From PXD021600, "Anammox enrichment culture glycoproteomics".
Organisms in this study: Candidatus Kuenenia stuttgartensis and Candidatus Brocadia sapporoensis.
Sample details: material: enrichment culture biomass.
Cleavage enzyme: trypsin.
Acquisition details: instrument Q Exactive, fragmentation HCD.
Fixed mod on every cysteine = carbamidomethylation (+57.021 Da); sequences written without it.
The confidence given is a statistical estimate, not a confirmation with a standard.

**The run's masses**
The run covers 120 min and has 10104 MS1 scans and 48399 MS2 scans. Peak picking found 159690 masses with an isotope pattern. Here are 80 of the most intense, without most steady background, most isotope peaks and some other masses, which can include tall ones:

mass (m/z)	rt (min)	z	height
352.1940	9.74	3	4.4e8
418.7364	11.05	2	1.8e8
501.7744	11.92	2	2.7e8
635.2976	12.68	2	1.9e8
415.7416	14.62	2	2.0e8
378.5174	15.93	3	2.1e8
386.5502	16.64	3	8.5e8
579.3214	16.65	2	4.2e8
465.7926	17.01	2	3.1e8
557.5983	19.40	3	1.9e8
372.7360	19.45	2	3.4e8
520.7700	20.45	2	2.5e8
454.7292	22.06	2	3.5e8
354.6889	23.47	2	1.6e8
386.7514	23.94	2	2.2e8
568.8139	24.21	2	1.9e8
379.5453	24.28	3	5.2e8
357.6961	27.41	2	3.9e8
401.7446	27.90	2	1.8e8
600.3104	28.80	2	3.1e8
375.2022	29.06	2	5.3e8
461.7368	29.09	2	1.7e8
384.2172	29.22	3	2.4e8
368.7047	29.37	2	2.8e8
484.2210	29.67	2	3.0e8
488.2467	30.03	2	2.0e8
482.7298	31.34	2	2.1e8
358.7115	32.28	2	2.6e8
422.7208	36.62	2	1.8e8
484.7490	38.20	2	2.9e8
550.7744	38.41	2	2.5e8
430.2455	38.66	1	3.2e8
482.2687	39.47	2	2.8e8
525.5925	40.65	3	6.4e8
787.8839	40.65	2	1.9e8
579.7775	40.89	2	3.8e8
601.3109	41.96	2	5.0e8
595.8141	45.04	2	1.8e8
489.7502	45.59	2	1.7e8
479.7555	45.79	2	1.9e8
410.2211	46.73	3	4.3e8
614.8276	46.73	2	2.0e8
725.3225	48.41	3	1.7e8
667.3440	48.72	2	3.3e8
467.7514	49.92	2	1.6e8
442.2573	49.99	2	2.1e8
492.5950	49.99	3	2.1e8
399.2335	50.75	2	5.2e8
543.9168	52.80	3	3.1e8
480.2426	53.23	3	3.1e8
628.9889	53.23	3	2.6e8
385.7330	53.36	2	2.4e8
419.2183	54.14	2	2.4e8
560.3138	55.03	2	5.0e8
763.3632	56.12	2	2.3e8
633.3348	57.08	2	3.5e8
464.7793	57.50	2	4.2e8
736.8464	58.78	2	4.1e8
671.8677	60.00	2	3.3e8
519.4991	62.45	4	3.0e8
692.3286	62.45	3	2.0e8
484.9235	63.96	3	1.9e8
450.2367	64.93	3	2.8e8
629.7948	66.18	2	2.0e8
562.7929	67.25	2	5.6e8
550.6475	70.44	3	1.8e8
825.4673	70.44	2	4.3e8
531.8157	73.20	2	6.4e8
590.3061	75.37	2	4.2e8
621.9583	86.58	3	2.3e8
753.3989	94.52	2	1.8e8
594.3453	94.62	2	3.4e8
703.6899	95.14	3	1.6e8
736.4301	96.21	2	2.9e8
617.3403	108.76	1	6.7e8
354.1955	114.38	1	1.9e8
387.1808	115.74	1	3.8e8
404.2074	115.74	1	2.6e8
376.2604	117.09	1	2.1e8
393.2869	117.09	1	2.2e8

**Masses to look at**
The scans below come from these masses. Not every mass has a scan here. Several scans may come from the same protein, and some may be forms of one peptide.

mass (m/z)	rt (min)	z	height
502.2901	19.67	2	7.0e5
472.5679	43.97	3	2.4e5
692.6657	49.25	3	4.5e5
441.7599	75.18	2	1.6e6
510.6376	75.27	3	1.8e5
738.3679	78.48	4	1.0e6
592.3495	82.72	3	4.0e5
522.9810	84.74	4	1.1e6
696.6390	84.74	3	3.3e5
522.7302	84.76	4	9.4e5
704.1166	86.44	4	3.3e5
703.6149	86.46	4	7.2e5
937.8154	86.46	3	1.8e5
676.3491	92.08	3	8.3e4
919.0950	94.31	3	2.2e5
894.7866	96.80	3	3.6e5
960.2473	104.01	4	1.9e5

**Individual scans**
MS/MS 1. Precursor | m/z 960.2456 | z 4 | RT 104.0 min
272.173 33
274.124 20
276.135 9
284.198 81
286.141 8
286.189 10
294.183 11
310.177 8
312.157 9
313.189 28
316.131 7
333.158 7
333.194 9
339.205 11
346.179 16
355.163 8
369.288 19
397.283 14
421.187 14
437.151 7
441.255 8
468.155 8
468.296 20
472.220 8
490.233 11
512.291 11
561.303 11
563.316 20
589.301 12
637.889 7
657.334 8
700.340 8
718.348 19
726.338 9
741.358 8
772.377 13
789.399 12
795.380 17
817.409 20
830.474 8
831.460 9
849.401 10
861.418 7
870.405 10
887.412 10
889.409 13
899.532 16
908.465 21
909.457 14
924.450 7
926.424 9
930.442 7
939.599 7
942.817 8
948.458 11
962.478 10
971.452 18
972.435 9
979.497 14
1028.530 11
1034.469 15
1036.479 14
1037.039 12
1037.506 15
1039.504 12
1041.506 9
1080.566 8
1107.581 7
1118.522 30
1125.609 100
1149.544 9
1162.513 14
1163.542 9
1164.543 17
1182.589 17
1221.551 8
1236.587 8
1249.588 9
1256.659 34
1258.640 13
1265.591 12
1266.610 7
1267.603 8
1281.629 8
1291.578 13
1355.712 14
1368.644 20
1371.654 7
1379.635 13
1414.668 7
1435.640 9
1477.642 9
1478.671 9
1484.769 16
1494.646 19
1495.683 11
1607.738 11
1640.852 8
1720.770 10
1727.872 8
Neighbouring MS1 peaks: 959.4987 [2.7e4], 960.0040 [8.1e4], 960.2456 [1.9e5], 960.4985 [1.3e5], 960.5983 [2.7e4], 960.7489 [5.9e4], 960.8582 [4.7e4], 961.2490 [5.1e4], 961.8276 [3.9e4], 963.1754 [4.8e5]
Marked peaks: 468.30 y4 | 1125.61 y10 | 563.32 y10++ | 1256.66 y11 | 1355.71 y12 | 1484.77 y13 | 1640.85 y15 | 1727.87 y16 | 1037.04 y19++ | 284.20 b3 | 397.28 b4 | 1107.58 y10-H2O | 979.50 y18-H2O++ | 1028.53 y19-NH3++ | 369.29 a4 | 286.14 internal GVE | 312.16 internal PVD | 333.16 internal FQG | 346.18 internal PFT | 490.23 internal PFTSG | 589.30 internal PFTSGV
Candidate: IGILPVDKN(deam)GNYFQGFPFTSGVEVMPEGNFLHIAK with an M+1 precursor [0.65]; else IGILPVDKNGN(deam)YFQGFPFTSGVEVMPEGNFLHIAK with an M+1 precursor [0.15]; else IGILPVDKNGNYFQGFPFTSGVEVMPEGNFLHIAK with an M+2 precursor [0.05]
The extra dalton could be deamidation or an isotope peak.

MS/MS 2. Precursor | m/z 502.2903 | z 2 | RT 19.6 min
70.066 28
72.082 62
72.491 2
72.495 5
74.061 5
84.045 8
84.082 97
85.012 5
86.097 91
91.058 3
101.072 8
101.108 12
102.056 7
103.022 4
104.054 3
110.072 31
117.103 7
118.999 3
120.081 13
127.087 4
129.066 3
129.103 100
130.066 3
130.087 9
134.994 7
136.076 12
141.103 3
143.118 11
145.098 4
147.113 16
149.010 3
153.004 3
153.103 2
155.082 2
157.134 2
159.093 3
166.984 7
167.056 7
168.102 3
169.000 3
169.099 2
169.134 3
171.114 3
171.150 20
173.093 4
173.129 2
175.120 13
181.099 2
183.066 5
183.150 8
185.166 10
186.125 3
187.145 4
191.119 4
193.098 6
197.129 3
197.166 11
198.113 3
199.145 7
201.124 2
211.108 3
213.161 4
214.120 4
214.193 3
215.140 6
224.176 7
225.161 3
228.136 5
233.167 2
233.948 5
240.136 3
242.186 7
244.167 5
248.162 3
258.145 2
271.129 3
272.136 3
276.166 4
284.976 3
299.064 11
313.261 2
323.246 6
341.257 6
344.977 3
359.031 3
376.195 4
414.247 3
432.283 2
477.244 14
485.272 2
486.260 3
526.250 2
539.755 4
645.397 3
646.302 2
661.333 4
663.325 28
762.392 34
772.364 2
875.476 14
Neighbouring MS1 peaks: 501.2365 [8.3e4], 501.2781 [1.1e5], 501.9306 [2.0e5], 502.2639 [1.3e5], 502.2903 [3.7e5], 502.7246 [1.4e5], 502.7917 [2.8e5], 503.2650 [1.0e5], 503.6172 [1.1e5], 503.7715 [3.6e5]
Marked peaks: 175.12 y1 | 376.20 y3 | 477.24 y4 | 663.33 y5 | 762.39 y6 | 875.48 y7 | 242.19 b2 | 341.26 b3 | 272.14 y2-NH3 | 646.30 y5-NH3 | 224.18 b2-H2O | 225.16 b2-NH3 | 323.25 b3-H2O | 101.11 a1 | 214.19 a2 | 313.26 a3 | 72.08 imm V | 74.06 imm T | 84.08 imm K-NH3 | 86.10 imm L/I | 159.09 imm W
Candidate: KLVWTSNR [0.99]

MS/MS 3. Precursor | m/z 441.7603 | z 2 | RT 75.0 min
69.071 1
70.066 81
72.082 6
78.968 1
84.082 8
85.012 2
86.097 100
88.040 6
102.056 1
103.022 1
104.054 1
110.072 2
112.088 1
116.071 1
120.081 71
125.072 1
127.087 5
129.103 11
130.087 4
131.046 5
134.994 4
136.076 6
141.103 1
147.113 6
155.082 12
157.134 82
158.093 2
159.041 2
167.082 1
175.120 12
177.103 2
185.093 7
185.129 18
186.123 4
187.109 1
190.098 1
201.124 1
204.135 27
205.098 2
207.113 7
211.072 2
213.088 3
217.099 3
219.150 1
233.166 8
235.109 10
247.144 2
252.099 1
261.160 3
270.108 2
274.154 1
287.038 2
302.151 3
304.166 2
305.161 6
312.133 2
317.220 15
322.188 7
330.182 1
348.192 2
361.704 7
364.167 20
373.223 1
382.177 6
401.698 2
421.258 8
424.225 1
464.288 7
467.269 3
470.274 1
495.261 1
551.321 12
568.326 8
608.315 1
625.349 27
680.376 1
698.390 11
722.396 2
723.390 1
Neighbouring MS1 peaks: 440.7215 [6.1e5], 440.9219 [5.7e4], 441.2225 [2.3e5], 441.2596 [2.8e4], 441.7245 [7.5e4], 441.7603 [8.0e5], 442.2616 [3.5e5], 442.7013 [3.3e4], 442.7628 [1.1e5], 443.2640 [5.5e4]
Marked peaks: 147.11 y1 | 204.14 y2 | 317.22 y3 | 464.29 y4 | 551.32 y5 | 698.39 y6 | 185.13 b2 | 129.10 y1-H2O | 130.09 y1-NH3 | 186.12 y2-H2O | 187.11 y2-NH3 | 680.38 y6-H2O | 157.13 a2 | 207.11 internal FS-CO | 217.10 internal FS-H2O | 233.17 internal LF-CO | 235.11 internal FS | 261.16 internal LF | 330.18 internal LFS-H2O | 348.19 internal LFS | 364.17 internal FSF-H2O | 382.18 internal FSF | 495.26 internal LFSF | 84.08 imm K-NH3 | 86.10 imm L/I | 120.08 imm F
Candidate: ALFSFIGK [0.99]

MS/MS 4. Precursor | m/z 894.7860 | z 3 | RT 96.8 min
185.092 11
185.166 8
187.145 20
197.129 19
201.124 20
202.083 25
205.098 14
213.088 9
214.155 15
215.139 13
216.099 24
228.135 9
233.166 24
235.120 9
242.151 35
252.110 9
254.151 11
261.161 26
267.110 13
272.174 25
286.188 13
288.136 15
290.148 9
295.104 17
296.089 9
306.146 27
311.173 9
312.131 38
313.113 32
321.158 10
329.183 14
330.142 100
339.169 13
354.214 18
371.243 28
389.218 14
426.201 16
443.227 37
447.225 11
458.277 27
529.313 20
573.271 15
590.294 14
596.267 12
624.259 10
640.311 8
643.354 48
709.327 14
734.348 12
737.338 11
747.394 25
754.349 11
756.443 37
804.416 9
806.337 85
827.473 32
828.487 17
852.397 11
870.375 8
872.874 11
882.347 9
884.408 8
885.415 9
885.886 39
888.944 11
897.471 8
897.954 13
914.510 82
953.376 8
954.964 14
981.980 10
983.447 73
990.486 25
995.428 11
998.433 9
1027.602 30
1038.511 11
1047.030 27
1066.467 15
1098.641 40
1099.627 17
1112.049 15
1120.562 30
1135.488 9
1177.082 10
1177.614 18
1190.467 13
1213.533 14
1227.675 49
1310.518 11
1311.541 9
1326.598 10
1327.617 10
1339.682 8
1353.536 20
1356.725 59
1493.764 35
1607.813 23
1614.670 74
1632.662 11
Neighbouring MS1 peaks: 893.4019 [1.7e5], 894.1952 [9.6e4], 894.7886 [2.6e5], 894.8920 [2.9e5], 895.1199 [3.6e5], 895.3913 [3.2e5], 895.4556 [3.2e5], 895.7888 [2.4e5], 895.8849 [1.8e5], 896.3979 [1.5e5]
Marked peaks: 371.24 y3 | 458.28 y4 | 529.31 y5 | 643.35 y6 | 756.44 y7 | 827.47 y8 | 914.51 y9 | 1027.60 y10 | 1098.64 y11 | 1227.68 y12 | 1356.73 y13 | 1493.76 y14 | 747.39 y14++ | 1607.81 y15 | 804.42 y15++ | 954.96 y17++ | 990.49 y18++ | 1047.03 y19++ | 1120.56 y20++ | 202.08 b2 | 330.14 b3 | 443.23 b4 | 590.29 b5 | 354.21 y3-NH3 | 897.47 y9-NH3 | 1339.68 y13-NH3 | 888.94 y16-NH3++ | 981.98 y18-NH3++ | 1038.51 y19-NH3++ | 1112.05 y20-NH3++ | 312.13 b3-H2O | 313.11 b3-NH3 | 426.20 b4-NH3 | 573.27 b5-NH3 | 185.09 internal SP | 197.13 internal PV | 201.12 internal LS | 214.16 internal QL-CO | 216.10 internal SQ | 228.14 internal LN | 233.17 internal LF-CO | 242.15 internal QL | 252.11 internal NH | 261.16 internal LF | 267.11 internal HE | 311.17 internal SQL-H2O | 329.18 internal SQL | 389.22 internal QLF | 447.23 internal FIAD
Candidate: NSQLFIADWNHEEALSALNASPVR [0.99]

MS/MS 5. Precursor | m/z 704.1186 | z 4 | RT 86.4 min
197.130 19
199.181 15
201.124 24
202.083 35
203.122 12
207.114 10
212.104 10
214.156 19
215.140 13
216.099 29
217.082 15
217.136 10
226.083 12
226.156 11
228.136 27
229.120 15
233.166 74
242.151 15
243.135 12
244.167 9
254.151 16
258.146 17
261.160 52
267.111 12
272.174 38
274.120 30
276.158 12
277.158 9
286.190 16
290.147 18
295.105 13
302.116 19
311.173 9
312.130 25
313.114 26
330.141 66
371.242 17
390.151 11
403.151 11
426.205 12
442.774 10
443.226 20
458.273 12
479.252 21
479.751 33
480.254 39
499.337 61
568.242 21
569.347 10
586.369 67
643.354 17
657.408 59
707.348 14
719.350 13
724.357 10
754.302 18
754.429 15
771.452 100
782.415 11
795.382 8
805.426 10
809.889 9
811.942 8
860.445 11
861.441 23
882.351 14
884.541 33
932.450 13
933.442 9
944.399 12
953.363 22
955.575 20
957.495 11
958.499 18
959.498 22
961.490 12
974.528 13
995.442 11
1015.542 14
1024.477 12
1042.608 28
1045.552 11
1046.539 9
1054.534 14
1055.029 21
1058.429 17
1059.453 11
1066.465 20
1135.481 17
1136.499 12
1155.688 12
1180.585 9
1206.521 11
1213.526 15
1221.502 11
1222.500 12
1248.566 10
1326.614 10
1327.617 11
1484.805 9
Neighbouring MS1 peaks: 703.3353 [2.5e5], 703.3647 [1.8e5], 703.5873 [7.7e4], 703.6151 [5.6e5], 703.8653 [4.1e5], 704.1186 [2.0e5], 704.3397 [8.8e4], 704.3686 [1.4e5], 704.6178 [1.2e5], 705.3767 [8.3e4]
Marked peaks: 499.34 y4 | 586.37 y5 | 657.41 y6 | 771.45 y7 | 884.54 y8 | 442.77 y8++ | 955.58 y9 | 1042.61 y10 | 1155.69 y11 | 1484.81 y14 | 961.49 y17++ | 1054.53 y19++ | 202.08 b2 | 330.14 b3 | 443.23 b4 | 1326.61 b11 | 286.19 y2-NH3 | 569.35 y5-NH3 | 754.43 y7-NH3 | 312.13 b3-H2O | 313.11 b3-NH3 | 426.21 b4-NH3 | 1055.03 y19++ iso1 | 1327.62 b11 iso1
Candidate: NSQLFIADWNHEEALSALNASPVRK with an M+3 precursor [0.98]

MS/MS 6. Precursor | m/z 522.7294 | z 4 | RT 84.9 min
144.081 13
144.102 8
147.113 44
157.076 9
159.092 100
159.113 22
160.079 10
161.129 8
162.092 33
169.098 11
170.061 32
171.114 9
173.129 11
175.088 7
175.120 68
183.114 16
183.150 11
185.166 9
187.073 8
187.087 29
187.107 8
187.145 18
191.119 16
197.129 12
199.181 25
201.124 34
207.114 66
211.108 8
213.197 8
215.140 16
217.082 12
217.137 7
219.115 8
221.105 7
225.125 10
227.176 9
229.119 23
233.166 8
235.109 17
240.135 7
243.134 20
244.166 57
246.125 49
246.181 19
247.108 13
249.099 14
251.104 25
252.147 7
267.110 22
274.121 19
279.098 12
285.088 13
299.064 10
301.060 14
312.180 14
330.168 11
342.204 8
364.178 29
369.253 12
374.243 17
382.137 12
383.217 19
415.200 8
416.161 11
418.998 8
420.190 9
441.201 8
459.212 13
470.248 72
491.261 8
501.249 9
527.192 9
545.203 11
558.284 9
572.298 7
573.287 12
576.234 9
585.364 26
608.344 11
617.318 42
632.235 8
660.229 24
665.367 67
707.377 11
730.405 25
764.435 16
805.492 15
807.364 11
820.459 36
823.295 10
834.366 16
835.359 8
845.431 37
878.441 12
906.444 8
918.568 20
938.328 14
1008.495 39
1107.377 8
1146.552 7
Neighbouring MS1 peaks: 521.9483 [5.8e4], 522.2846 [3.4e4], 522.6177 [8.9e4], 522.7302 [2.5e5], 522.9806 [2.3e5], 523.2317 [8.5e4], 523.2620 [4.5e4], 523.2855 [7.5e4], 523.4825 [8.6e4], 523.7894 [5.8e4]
Marked peaks: 175.12 y1 | 312.18 y2 | 383.22 y3 | 470.25 y4 | 617.32 y5 | 730.41 y6 | 845.43 y7 | 1008.50 y8 | 573.29 y9++ | 834.37 y13++ | 235.11 b2 | 207.11 a2 | 382.14 internal DEH | 416.16 internal HYD | 545.20 internal YDEH | 159.09 imm W
Candidate: FSWDYDEHYDIFSAHR [0.99]

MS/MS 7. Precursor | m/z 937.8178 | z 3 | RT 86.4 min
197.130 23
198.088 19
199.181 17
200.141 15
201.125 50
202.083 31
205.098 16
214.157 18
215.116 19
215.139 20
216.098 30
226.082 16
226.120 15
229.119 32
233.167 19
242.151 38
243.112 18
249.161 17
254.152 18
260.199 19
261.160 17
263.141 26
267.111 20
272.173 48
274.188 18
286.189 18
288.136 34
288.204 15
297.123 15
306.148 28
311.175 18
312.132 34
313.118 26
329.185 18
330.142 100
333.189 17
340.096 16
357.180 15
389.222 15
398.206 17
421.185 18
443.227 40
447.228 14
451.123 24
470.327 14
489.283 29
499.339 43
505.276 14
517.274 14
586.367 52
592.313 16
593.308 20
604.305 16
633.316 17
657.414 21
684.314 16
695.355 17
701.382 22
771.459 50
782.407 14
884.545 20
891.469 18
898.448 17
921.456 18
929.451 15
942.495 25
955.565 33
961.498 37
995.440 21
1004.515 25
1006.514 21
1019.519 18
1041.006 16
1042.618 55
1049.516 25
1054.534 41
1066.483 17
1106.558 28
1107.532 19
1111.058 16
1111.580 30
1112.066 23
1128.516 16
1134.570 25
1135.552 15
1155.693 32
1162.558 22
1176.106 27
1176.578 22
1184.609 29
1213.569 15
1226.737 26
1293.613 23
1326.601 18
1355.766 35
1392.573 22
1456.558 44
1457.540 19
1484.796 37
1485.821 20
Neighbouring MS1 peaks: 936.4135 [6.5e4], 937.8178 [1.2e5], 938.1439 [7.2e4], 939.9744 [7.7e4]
Marked peaks: 499.34 y4 | 586.37 y5 | 657.41 y6 | 771.46 y7 | 884.55 y8 | 955.57 y9 | 1042.62 y10 | 1155.69 y11 | 1226.74 y12 | 1355.77 y13 | 1484.80 y14 | 961.50 y17++ | 1054.53 y19++ | 1111.06 y20++ | 1184.61 y21++ | 202.08 b2 | 330.14 b3 | 443.23 b4 | 1326.60 b11 | 286.19 y2-NH3 | 1176.11 y21-NH3++ | 312.13 b3-H2O | 313.12 b3-NH3 | 311.18 internal SQL-H2O | 329.19 internal SQL | 389.22 internal QLF | 447.23 internal FIAD
Candidate: NSQLFIADWNHEEALSALNASPVRK with an M+1 precursor [0.99]

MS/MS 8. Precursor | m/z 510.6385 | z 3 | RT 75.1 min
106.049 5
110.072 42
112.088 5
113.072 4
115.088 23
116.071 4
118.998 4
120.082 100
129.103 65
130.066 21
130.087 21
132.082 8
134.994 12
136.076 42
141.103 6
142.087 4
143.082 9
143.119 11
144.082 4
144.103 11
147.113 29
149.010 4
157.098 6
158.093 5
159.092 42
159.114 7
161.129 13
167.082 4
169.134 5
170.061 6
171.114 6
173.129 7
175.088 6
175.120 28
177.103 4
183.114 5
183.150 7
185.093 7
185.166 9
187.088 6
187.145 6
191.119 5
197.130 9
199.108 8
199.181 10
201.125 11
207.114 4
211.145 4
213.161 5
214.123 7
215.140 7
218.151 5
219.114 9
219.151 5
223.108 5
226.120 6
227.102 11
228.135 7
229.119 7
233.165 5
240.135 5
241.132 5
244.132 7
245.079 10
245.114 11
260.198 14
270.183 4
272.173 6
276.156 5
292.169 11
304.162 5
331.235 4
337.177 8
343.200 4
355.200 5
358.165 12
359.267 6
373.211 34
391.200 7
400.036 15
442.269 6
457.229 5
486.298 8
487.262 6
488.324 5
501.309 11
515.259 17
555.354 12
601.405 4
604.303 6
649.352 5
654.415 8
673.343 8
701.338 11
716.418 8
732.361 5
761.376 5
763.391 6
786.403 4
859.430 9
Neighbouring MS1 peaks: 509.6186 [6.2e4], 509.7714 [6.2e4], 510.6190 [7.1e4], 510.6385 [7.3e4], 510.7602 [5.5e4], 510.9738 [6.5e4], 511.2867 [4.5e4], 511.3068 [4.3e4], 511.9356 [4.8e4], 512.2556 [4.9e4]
Marked peaks: 147.11 y1 | 276.16 y2 | 373.21 y3 | 486.30 y4 | 649.35 y5 | 763.39 y6 | 244.13 b2 | 343.20 b3 | 442.27 b4 | 555.35 b5 | 654.42 b6 | 129.10 y1-H2O | 130.09 y1-NH3 | 130.07 y2-NH3++ | 355.20 y3-H2O | 226.12 b2-H2O | 227.10 b2-NH3 | 391.20 internal LNY | 136.08 imm Y
Candidate: DKVVLVLNYIPEK [0.99]

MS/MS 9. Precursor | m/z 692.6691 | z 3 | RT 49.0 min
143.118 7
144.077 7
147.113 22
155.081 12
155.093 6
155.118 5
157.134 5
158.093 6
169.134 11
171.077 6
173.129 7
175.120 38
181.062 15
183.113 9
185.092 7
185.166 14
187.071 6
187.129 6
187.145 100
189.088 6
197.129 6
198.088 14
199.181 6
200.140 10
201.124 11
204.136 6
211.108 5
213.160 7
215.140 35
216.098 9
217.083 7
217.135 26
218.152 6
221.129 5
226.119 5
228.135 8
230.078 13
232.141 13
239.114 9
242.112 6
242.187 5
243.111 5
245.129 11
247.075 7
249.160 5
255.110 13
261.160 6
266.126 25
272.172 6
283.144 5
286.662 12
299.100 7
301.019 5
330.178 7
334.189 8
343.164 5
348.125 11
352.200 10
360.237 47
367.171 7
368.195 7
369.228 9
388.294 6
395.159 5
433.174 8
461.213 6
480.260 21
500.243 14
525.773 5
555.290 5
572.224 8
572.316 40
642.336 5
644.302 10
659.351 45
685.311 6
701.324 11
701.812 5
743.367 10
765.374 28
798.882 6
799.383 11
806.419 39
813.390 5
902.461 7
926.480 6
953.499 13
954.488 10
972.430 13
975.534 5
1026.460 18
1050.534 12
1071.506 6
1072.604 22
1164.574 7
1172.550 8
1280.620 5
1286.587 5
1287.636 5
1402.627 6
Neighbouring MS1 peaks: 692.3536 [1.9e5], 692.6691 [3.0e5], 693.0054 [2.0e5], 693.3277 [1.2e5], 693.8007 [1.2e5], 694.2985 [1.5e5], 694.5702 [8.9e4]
Marked peaks: 175.12 y1 | 360.24 y3 | 572.32 y5 | 286.66 y5++ | 659.35 y6 | 330.18 y6++ | 806.42 y7 | 953.50 y8 | 1050.53 y9 | 525.77 y9++ | 1164.57 y11 | 798.88 y15++ | 215.14 b2 | 352.20 b3 | 480.26 b4 | 1026.46 b10 | 158.09 y1-NH3 | 555.29 y5-NH3 | 197.13 b2-H2O | 334.19 b3-H2O | 187.15 a2 | 155.08 internal PG | 185.09 internal SP | 217.14 internal PF-CO | 226.12 internal QP | 230.08 internal DGG | 239.11 internal TH | 245.13 internal PF | 266.13 internal HQ | 367.17 internal THQ | 433.17 internal PGYD | 799.38 y15++ iso1
Candidate: LTHQPGYDGGPFFSPDGKR [0.90]
Likely also present: TLMDTINNTVNDKDMHGR, charge 3, m/z 692.33; its peaks: 232.14 y2 | 500.24 y4 | 743.37 y6 | 972.43 y8 | 1071.51 y9 | 1172.55 y10

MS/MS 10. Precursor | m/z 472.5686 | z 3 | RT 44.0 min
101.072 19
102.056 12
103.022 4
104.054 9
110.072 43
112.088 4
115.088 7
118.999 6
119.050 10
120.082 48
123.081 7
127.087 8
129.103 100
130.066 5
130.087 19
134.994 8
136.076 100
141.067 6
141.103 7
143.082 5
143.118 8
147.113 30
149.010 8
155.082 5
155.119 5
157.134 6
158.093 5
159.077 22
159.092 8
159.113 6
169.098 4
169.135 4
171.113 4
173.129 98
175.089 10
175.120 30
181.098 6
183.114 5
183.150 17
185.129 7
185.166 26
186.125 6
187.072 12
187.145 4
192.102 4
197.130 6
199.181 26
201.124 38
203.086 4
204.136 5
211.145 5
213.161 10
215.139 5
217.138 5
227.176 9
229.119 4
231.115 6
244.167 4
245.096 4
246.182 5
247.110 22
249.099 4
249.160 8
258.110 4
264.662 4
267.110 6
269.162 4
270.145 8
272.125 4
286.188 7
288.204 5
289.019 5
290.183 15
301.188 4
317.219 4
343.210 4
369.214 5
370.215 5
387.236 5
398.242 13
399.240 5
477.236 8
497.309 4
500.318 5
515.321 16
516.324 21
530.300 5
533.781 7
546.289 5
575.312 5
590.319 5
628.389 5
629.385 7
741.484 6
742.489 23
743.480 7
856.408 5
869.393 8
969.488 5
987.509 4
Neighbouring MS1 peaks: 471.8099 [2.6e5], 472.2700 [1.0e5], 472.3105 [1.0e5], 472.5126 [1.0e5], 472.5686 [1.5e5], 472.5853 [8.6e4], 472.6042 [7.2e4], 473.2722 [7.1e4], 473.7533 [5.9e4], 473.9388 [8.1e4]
Marked peaks: 147.11 y1 | 477.24 y5 | 590.32 y6 | 856.41 y8 | 969.49 y9 | 533.78 y10++ | 187.07 b2 | 129.10 y1-H2O | 130.09 y1-NH3 | 159.08 a2 | 102.06 imm E | 110.07 imm H | 136.08 imm Y
Candidate: DAYPIEHLSAGDK [0.85]

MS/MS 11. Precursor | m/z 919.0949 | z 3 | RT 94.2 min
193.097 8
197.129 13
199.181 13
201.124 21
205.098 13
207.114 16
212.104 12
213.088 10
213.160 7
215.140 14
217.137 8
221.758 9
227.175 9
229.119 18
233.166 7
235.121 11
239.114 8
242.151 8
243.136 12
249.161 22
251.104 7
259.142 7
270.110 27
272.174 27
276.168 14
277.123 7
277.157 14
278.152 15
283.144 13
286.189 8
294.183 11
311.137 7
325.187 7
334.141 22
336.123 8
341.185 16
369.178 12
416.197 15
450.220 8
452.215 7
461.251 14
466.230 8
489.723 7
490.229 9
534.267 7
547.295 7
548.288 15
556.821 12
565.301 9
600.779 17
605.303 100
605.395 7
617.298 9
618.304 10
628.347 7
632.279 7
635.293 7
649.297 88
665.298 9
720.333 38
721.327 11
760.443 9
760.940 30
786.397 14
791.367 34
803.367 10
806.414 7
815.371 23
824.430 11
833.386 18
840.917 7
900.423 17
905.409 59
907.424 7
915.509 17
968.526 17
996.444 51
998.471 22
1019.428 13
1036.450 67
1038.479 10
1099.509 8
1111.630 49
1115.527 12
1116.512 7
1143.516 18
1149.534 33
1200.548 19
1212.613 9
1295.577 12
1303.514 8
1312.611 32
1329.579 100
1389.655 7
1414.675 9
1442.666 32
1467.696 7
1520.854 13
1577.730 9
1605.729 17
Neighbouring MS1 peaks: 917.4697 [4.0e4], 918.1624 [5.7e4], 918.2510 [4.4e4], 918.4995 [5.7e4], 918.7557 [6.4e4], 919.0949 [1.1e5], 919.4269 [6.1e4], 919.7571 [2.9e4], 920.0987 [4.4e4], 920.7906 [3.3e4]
Marked peaks: 276.17 y2 | 461.25 y4 | 548.29 y5 | 605.30 y6 | 720.33 y7 | 791.37 y8 | 905.41 y9 | 1036.45 y10 | 1149.53 y11 | 1312.61 y12 | 534.27 b4 | 649.30 b5 | 833.39 b7 | 996.44 b8 | 1143.52 b9 | 1200.55 b10 | 600.78 b10++ | 1329.58 b11 | 665.30 b11++ | 1442.67 b12 | 1605.73 b13 | 803.37 b13++ | 259.14 y2-NH3 | 1019.43 y10-NH3 | 1295.58 y12-NH3 | 416.20 b3-NH3 | 632.28 b5-NH3 | 815.37 b7-H2O | 489.72 b8-H2O++ | 1115.53 a9 | 1414.68 a12 | 1577.73 a13 | 205.10 internal FG | 213.09 internal DP | 215.14 internal EI-CO | 243.14 internal EI | 249.16 internal IY-CO | 251.10 internal SY | 277.16 internal IY | 334.14 internal FGE | 490.23 b8-H2O++ iso1
Candidate: RFETDPSYFGEIYIMNADGSGQTR with an M+1 precursor [0.99]

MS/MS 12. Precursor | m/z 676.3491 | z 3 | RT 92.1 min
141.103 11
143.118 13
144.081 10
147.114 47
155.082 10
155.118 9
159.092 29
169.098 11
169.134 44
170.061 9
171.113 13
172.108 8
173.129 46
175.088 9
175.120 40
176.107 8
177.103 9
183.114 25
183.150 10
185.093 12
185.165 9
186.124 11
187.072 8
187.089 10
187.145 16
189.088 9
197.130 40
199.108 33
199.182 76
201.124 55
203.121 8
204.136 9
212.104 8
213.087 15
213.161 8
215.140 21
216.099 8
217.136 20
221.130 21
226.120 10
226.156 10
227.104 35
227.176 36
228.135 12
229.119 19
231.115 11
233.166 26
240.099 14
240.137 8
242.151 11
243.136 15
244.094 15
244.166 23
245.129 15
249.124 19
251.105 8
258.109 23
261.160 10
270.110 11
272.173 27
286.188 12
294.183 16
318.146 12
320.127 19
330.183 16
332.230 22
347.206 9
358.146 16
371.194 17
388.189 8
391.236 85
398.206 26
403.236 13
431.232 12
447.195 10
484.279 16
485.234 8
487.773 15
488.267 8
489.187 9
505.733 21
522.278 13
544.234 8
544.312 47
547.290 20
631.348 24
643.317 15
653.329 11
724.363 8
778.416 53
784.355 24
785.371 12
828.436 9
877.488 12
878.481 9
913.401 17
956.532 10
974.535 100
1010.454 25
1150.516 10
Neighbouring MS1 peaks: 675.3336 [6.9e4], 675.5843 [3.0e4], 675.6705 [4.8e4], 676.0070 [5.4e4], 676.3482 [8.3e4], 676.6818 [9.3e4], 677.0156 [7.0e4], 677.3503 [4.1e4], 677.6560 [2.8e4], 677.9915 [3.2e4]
Marked peaks: 147.11 y1 | 332.23 y3 | 544.31 y5 | 631.35 y6 | 778.42 y7 | 877.49 y8 | 974.54 y9 | 487.77 y9++ | 201.12 b2 | 956.53 y9-H2O | 183.11 b2-H2O | 330.18 b3-H2O | 431.23 b4-H2O | 173.13 a2 | 270.11 internal PDG | 320.13 internal DGF | 398.21 internal PDGK | 643.32 internal PVFSPD
Candidate: VTFTDGFDGLPVFSPDGKK [0.90]

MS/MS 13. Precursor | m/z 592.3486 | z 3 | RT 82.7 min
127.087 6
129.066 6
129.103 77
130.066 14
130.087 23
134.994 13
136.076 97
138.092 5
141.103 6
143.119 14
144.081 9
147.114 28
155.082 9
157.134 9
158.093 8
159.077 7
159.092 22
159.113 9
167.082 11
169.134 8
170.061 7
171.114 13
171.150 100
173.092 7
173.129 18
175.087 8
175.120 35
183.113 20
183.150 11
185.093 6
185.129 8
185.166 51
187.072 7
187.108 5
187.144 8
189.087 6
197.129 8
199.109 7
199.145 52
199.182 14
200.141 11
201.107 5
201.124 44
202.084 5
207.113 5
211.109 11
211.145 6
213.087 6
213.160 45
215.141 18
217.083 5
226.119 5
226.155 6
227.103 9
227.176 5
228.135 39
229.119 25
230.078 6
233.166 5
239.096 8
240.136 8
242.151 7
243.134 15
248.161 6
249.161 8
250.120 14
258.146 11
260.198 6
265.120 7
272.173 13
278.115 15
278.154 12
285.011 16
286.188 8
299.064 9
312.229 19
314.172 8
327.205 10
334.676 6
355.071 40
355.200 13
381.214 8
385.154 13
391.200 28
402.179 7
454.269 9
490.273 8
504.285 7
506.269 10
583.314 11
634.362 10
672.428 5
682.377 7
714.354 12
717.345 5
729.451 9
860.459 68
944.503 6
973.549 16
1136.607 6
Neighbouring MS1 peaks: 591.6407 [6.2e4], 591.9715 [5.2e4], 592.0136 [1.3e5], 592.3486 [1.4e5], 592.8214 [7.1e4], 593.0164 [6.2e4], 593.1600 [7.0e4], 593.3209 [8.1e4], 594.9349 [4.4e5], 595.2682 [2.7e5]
Marked peaks: 147.11 y1 | 278.15 y2 | 506.27 y4 | 634.36 y5 | 860.46 y7 | 973.55 y8 | 1136.61 y9 | 682.38 y11++ | 199.15 b2 | 312.23 b3 | 129.10 y1-H2O | 130.09 y1-NH3 | 171.15 a2 | 327.21 internal VLN | 355.20 internal PEK | 391.20 internal LNY | 454.27 internal PEKV | 504.29 internal LNYI | 583.31 internal PEKVE | 714.35 internal PEKVEM | 136.08 imm Y
Candidate: VVLVLNYIPEKVEMK with an M+1 precursor [0.99]

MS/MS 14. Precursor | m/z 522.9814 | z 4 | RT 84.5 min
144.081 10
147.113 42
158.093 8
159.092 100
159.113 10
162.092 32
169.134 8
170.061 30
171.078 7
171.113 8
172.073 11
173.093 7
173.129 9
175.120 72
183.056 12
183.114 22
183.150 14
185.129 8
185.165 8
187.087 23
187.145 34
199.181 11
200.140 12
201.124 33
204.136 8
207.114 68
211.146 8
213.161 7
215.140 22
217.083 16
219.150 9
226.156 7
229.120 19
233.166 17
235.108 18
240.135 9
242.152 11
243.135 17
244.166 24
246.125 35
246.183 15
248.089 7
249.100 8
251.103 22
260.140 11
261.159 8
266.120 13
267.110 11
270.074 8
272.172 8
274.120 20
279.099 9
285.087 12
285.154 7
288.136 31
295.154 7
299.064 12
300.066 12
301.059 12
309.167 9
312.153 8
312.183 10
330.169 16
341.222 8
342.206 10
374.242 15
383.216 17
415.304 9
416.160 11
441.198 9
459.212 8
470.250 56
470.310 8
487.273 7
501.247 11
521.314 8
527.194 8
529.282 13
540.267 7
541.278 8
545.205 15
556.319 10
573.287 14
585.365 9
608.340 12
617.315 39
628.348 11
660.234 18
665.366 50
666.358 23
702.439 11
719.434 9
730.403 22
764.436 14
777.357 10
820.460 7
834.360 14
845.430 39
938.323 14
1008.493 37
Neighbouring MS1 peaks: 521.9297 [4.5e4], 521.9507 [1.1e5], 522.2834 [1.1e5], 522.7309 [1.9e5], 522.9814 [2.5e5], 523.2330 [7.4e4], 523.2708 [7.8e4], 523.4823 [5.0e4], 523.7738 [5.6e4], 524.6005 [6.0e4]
Marked peaks: 175.12 y1 | 312.18 y2 | 383.22 y3 | 470.25 y4 | 617.32 y5 | 309.17 y5++ | 730.40 y6 | 845.43 y7 | 1008.49 y8 | 573.29 y9++ | 834.36 y13++ | 235.11 b2 | 158.09 y1-NH3 | 295.15 y2-NH3 | 207.11 a2 | 416.16 internal HYD | 545.21 internal YDEH | 159.09 imm W
Candidate: FSWDYDEHYDIFSAHR with an M+1 precursor [0.99]

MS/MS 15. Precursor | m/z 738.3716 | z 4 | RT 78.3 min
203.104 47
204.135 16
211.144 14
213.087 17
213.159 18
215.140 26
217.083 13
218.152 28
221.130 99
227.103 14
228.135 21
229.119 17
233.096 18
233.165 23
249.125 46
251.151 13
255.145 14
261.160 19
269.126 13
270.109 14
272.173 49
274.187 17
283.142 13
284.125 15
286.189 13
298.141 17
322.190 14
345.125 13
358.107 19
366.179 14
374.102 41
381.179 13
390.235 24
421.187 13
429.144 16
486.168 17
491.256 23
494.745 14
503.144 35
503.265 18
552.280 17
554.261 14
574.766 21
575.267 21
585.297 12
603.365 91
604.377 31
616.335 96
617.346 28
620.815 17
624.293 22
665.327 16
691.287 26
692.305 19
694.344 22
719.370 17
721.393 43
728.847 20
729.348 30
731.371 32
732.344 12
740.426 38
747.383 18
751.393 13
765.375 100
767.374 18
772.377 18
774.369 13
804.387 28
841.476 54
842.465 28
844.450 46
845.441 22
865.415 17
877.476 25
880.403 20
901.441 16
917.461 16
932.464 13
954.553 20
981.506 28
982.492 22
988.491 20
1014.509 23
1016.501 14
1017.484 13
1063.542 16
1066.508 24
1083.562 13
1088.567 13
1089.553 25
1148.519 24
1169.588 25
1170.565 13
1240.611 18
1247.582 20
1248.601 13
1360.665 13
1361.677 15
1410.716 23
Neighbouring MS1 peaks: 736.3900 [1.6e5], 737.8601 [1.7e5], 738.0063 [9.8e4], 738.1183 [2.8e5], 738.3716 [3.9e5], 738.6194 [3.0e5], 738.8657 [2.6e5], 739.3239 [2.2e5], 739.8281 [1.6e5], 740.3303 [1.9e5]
Marked peaks: 218.15 y2 | 390.24 y4 | 616.34 y6 | 731.37 y7 | 366.18 y7++ | 844.45 y8 | 981.51 y9 | 491.26 y9++ | 1169.59 y11 | 585.30 y11++ | 1240.61 y12 | 620.82 y12++ | 694.34 y13++ | 747.38 y21+++ | 203.10 b2 | 554.26 b10++ | 345.13 b3-H2O | 692.31 b6-H2O | 298.14 internal PEA
Candidate: TTCSFIRPGSNEVLFASTHLDPEATAK with an M+1 precursor [0.85]

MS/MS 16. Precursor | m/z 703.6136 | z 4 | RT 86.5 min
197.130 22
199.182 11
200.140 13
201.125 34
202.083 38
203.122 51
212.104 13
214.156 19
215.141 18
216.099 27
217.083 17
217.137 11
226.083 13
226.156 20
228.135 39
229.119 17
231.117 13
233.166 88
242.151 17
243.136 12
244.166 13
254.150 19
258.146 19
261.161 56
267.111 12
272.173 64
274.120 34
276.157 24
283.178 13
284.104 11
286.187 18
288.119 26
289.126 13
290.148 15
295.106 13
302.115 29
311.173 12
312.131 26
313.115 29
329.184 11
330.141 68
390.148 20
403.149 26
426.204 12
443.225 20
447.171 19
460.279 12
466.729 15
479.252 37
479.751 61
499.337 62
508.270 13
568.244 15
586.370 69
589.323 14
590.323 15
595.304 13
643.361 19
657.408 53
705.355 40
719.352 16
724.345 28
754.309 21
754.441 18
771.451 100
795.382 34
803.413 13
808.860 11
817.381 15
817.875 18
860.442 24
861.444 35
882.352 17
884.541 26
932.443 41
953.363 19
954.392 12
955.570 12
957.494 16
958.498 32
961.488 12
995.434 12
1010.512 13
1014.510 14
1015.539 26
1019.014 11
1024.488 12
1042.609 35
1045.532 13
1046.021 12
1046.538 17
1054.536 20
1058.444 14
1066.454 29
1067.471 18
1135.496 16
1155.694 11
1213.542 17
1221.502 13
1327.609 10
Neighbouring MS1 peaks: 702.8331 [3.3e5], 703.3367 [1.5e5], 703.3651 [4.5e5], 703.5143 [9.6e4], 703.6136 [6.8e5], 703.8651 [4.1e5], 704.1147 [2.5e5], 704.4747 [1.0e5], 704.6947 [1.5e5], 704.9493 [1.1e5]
Marked peaks: 499.34 y4 | 586.37 y5 | 657.41 y6 | 771.45 y7 | 884.54 y8 | 955.57 y9 | 1042.61 y10 | 1155.69 y11 | 961.49 y17++ | 1019.01 y18++ | 1054.54 y19++ | 202.08 b2 | 330.14 b3 | 443.23 b4 | 286.19 y2-NH3 | 1010.51 y18-NH3++ | 1045.53 y19-H2O++ | 1046.02 y19-NH3++ | 312.13 b3-H2O | 313.12 b3-NH3 | 426.20 b4-NH3 | 311.17 internal SQL-H2O | 329.18 internal SQL
Candidate: NSQLFIADWNHEEALSALNASPVRK with an M+1 precursor [0.99]

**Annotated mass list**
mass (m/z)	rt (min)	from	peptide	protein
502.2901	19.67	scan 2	KLVWTSNR	PDZ domain-containing protein (Q1PUT2)
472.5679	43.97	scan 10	DAYPIEHLSAGDK	PDZ domain-containing protein (Q1PUT2)
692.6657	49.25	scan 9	LTHQPGYDGGPFFSPDGKR	PDZ domain-containing protein (Q1PUT2)
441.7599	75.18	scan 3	ALFSFIGK	PDZ domain-containing protein (Q1PUT2)
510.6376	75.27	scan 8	DKVVLVLNYIPEK	PDZ domain-containing protein (Q1PUT2)
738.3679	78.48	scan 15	TTCSFIRPGSNEVLFASTHLDPEATAK with an M+1 precursor	PDZ domain-containing protein (Q1PUT2)
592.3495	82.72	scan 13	VVLVLNYIPEKVEMK with an M+1 precursor	PDZ domain-containing protein (Q1PUT2)
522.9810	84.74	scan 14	FSWDYDEHYDIFSAHR with an M+1 precursor	PDZ domain-containing protein (Q1PUT2)
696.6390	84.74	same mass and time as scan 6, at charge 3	FSWDYDEHYDIFSAHR	PDZ domain-containing protein (Q1PUT2)
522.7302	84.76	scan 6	FSWDYDEHYDIFSAHR	PDZ domain-containing protein (Q1PUT2)
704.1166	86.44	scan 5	NSQLFIADWNHEEALSALNASPVRK with an M+3 precursor	PDZ domain-containing protein (Q1PUT2)
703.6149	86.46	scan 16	NSQLFIADWNHEEALSALNASPVRK with an M+1 precursor	PDZ domain-containing protein (Q1PUT2)
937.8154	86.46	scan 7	NSQLFIADWNHEEALSALNASPVRK with an M+1 precursor	PDZ domain-containing protein (Q1PUT2)
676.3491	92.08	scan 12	VTFTDGFDGLPVFSPDGKK	PDZ domain-containing protein (Q1PUT2)
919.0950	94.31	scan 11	RFETDPSYFGEIYIMNADGSGQTR with an M+1 precursor	PDZ domain-containing protein (Q1PUT2)
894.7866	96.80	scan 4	NSQLFIADWNHEEALSALNASPVR	PDZ domain-containing protein (Q1PUT2)
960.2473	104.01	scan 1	IGILPVDKN(deam)GNYFQGFPFTSGVEVMPEGNFLHIAK with an M+1 precursor (uncertain)	PDZ domain-containing protein (Q1PUT2)

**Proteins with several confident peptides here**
- Scans 1, 2, 3, 4, 5, 6, 7, 8, 9, 10, 11, 12, 13, 14, 15 and 16: 13 peptides of PDZ domain-containing protein (KSMBR1_3243, Q1PUT2, Kuenenia stuttgartiensis). These scans cover residues 97-123, 139-154, 188-200, 202-244, 319-344, 349-373, 454-488, 546-562 and 628-635 of its 1003 residues.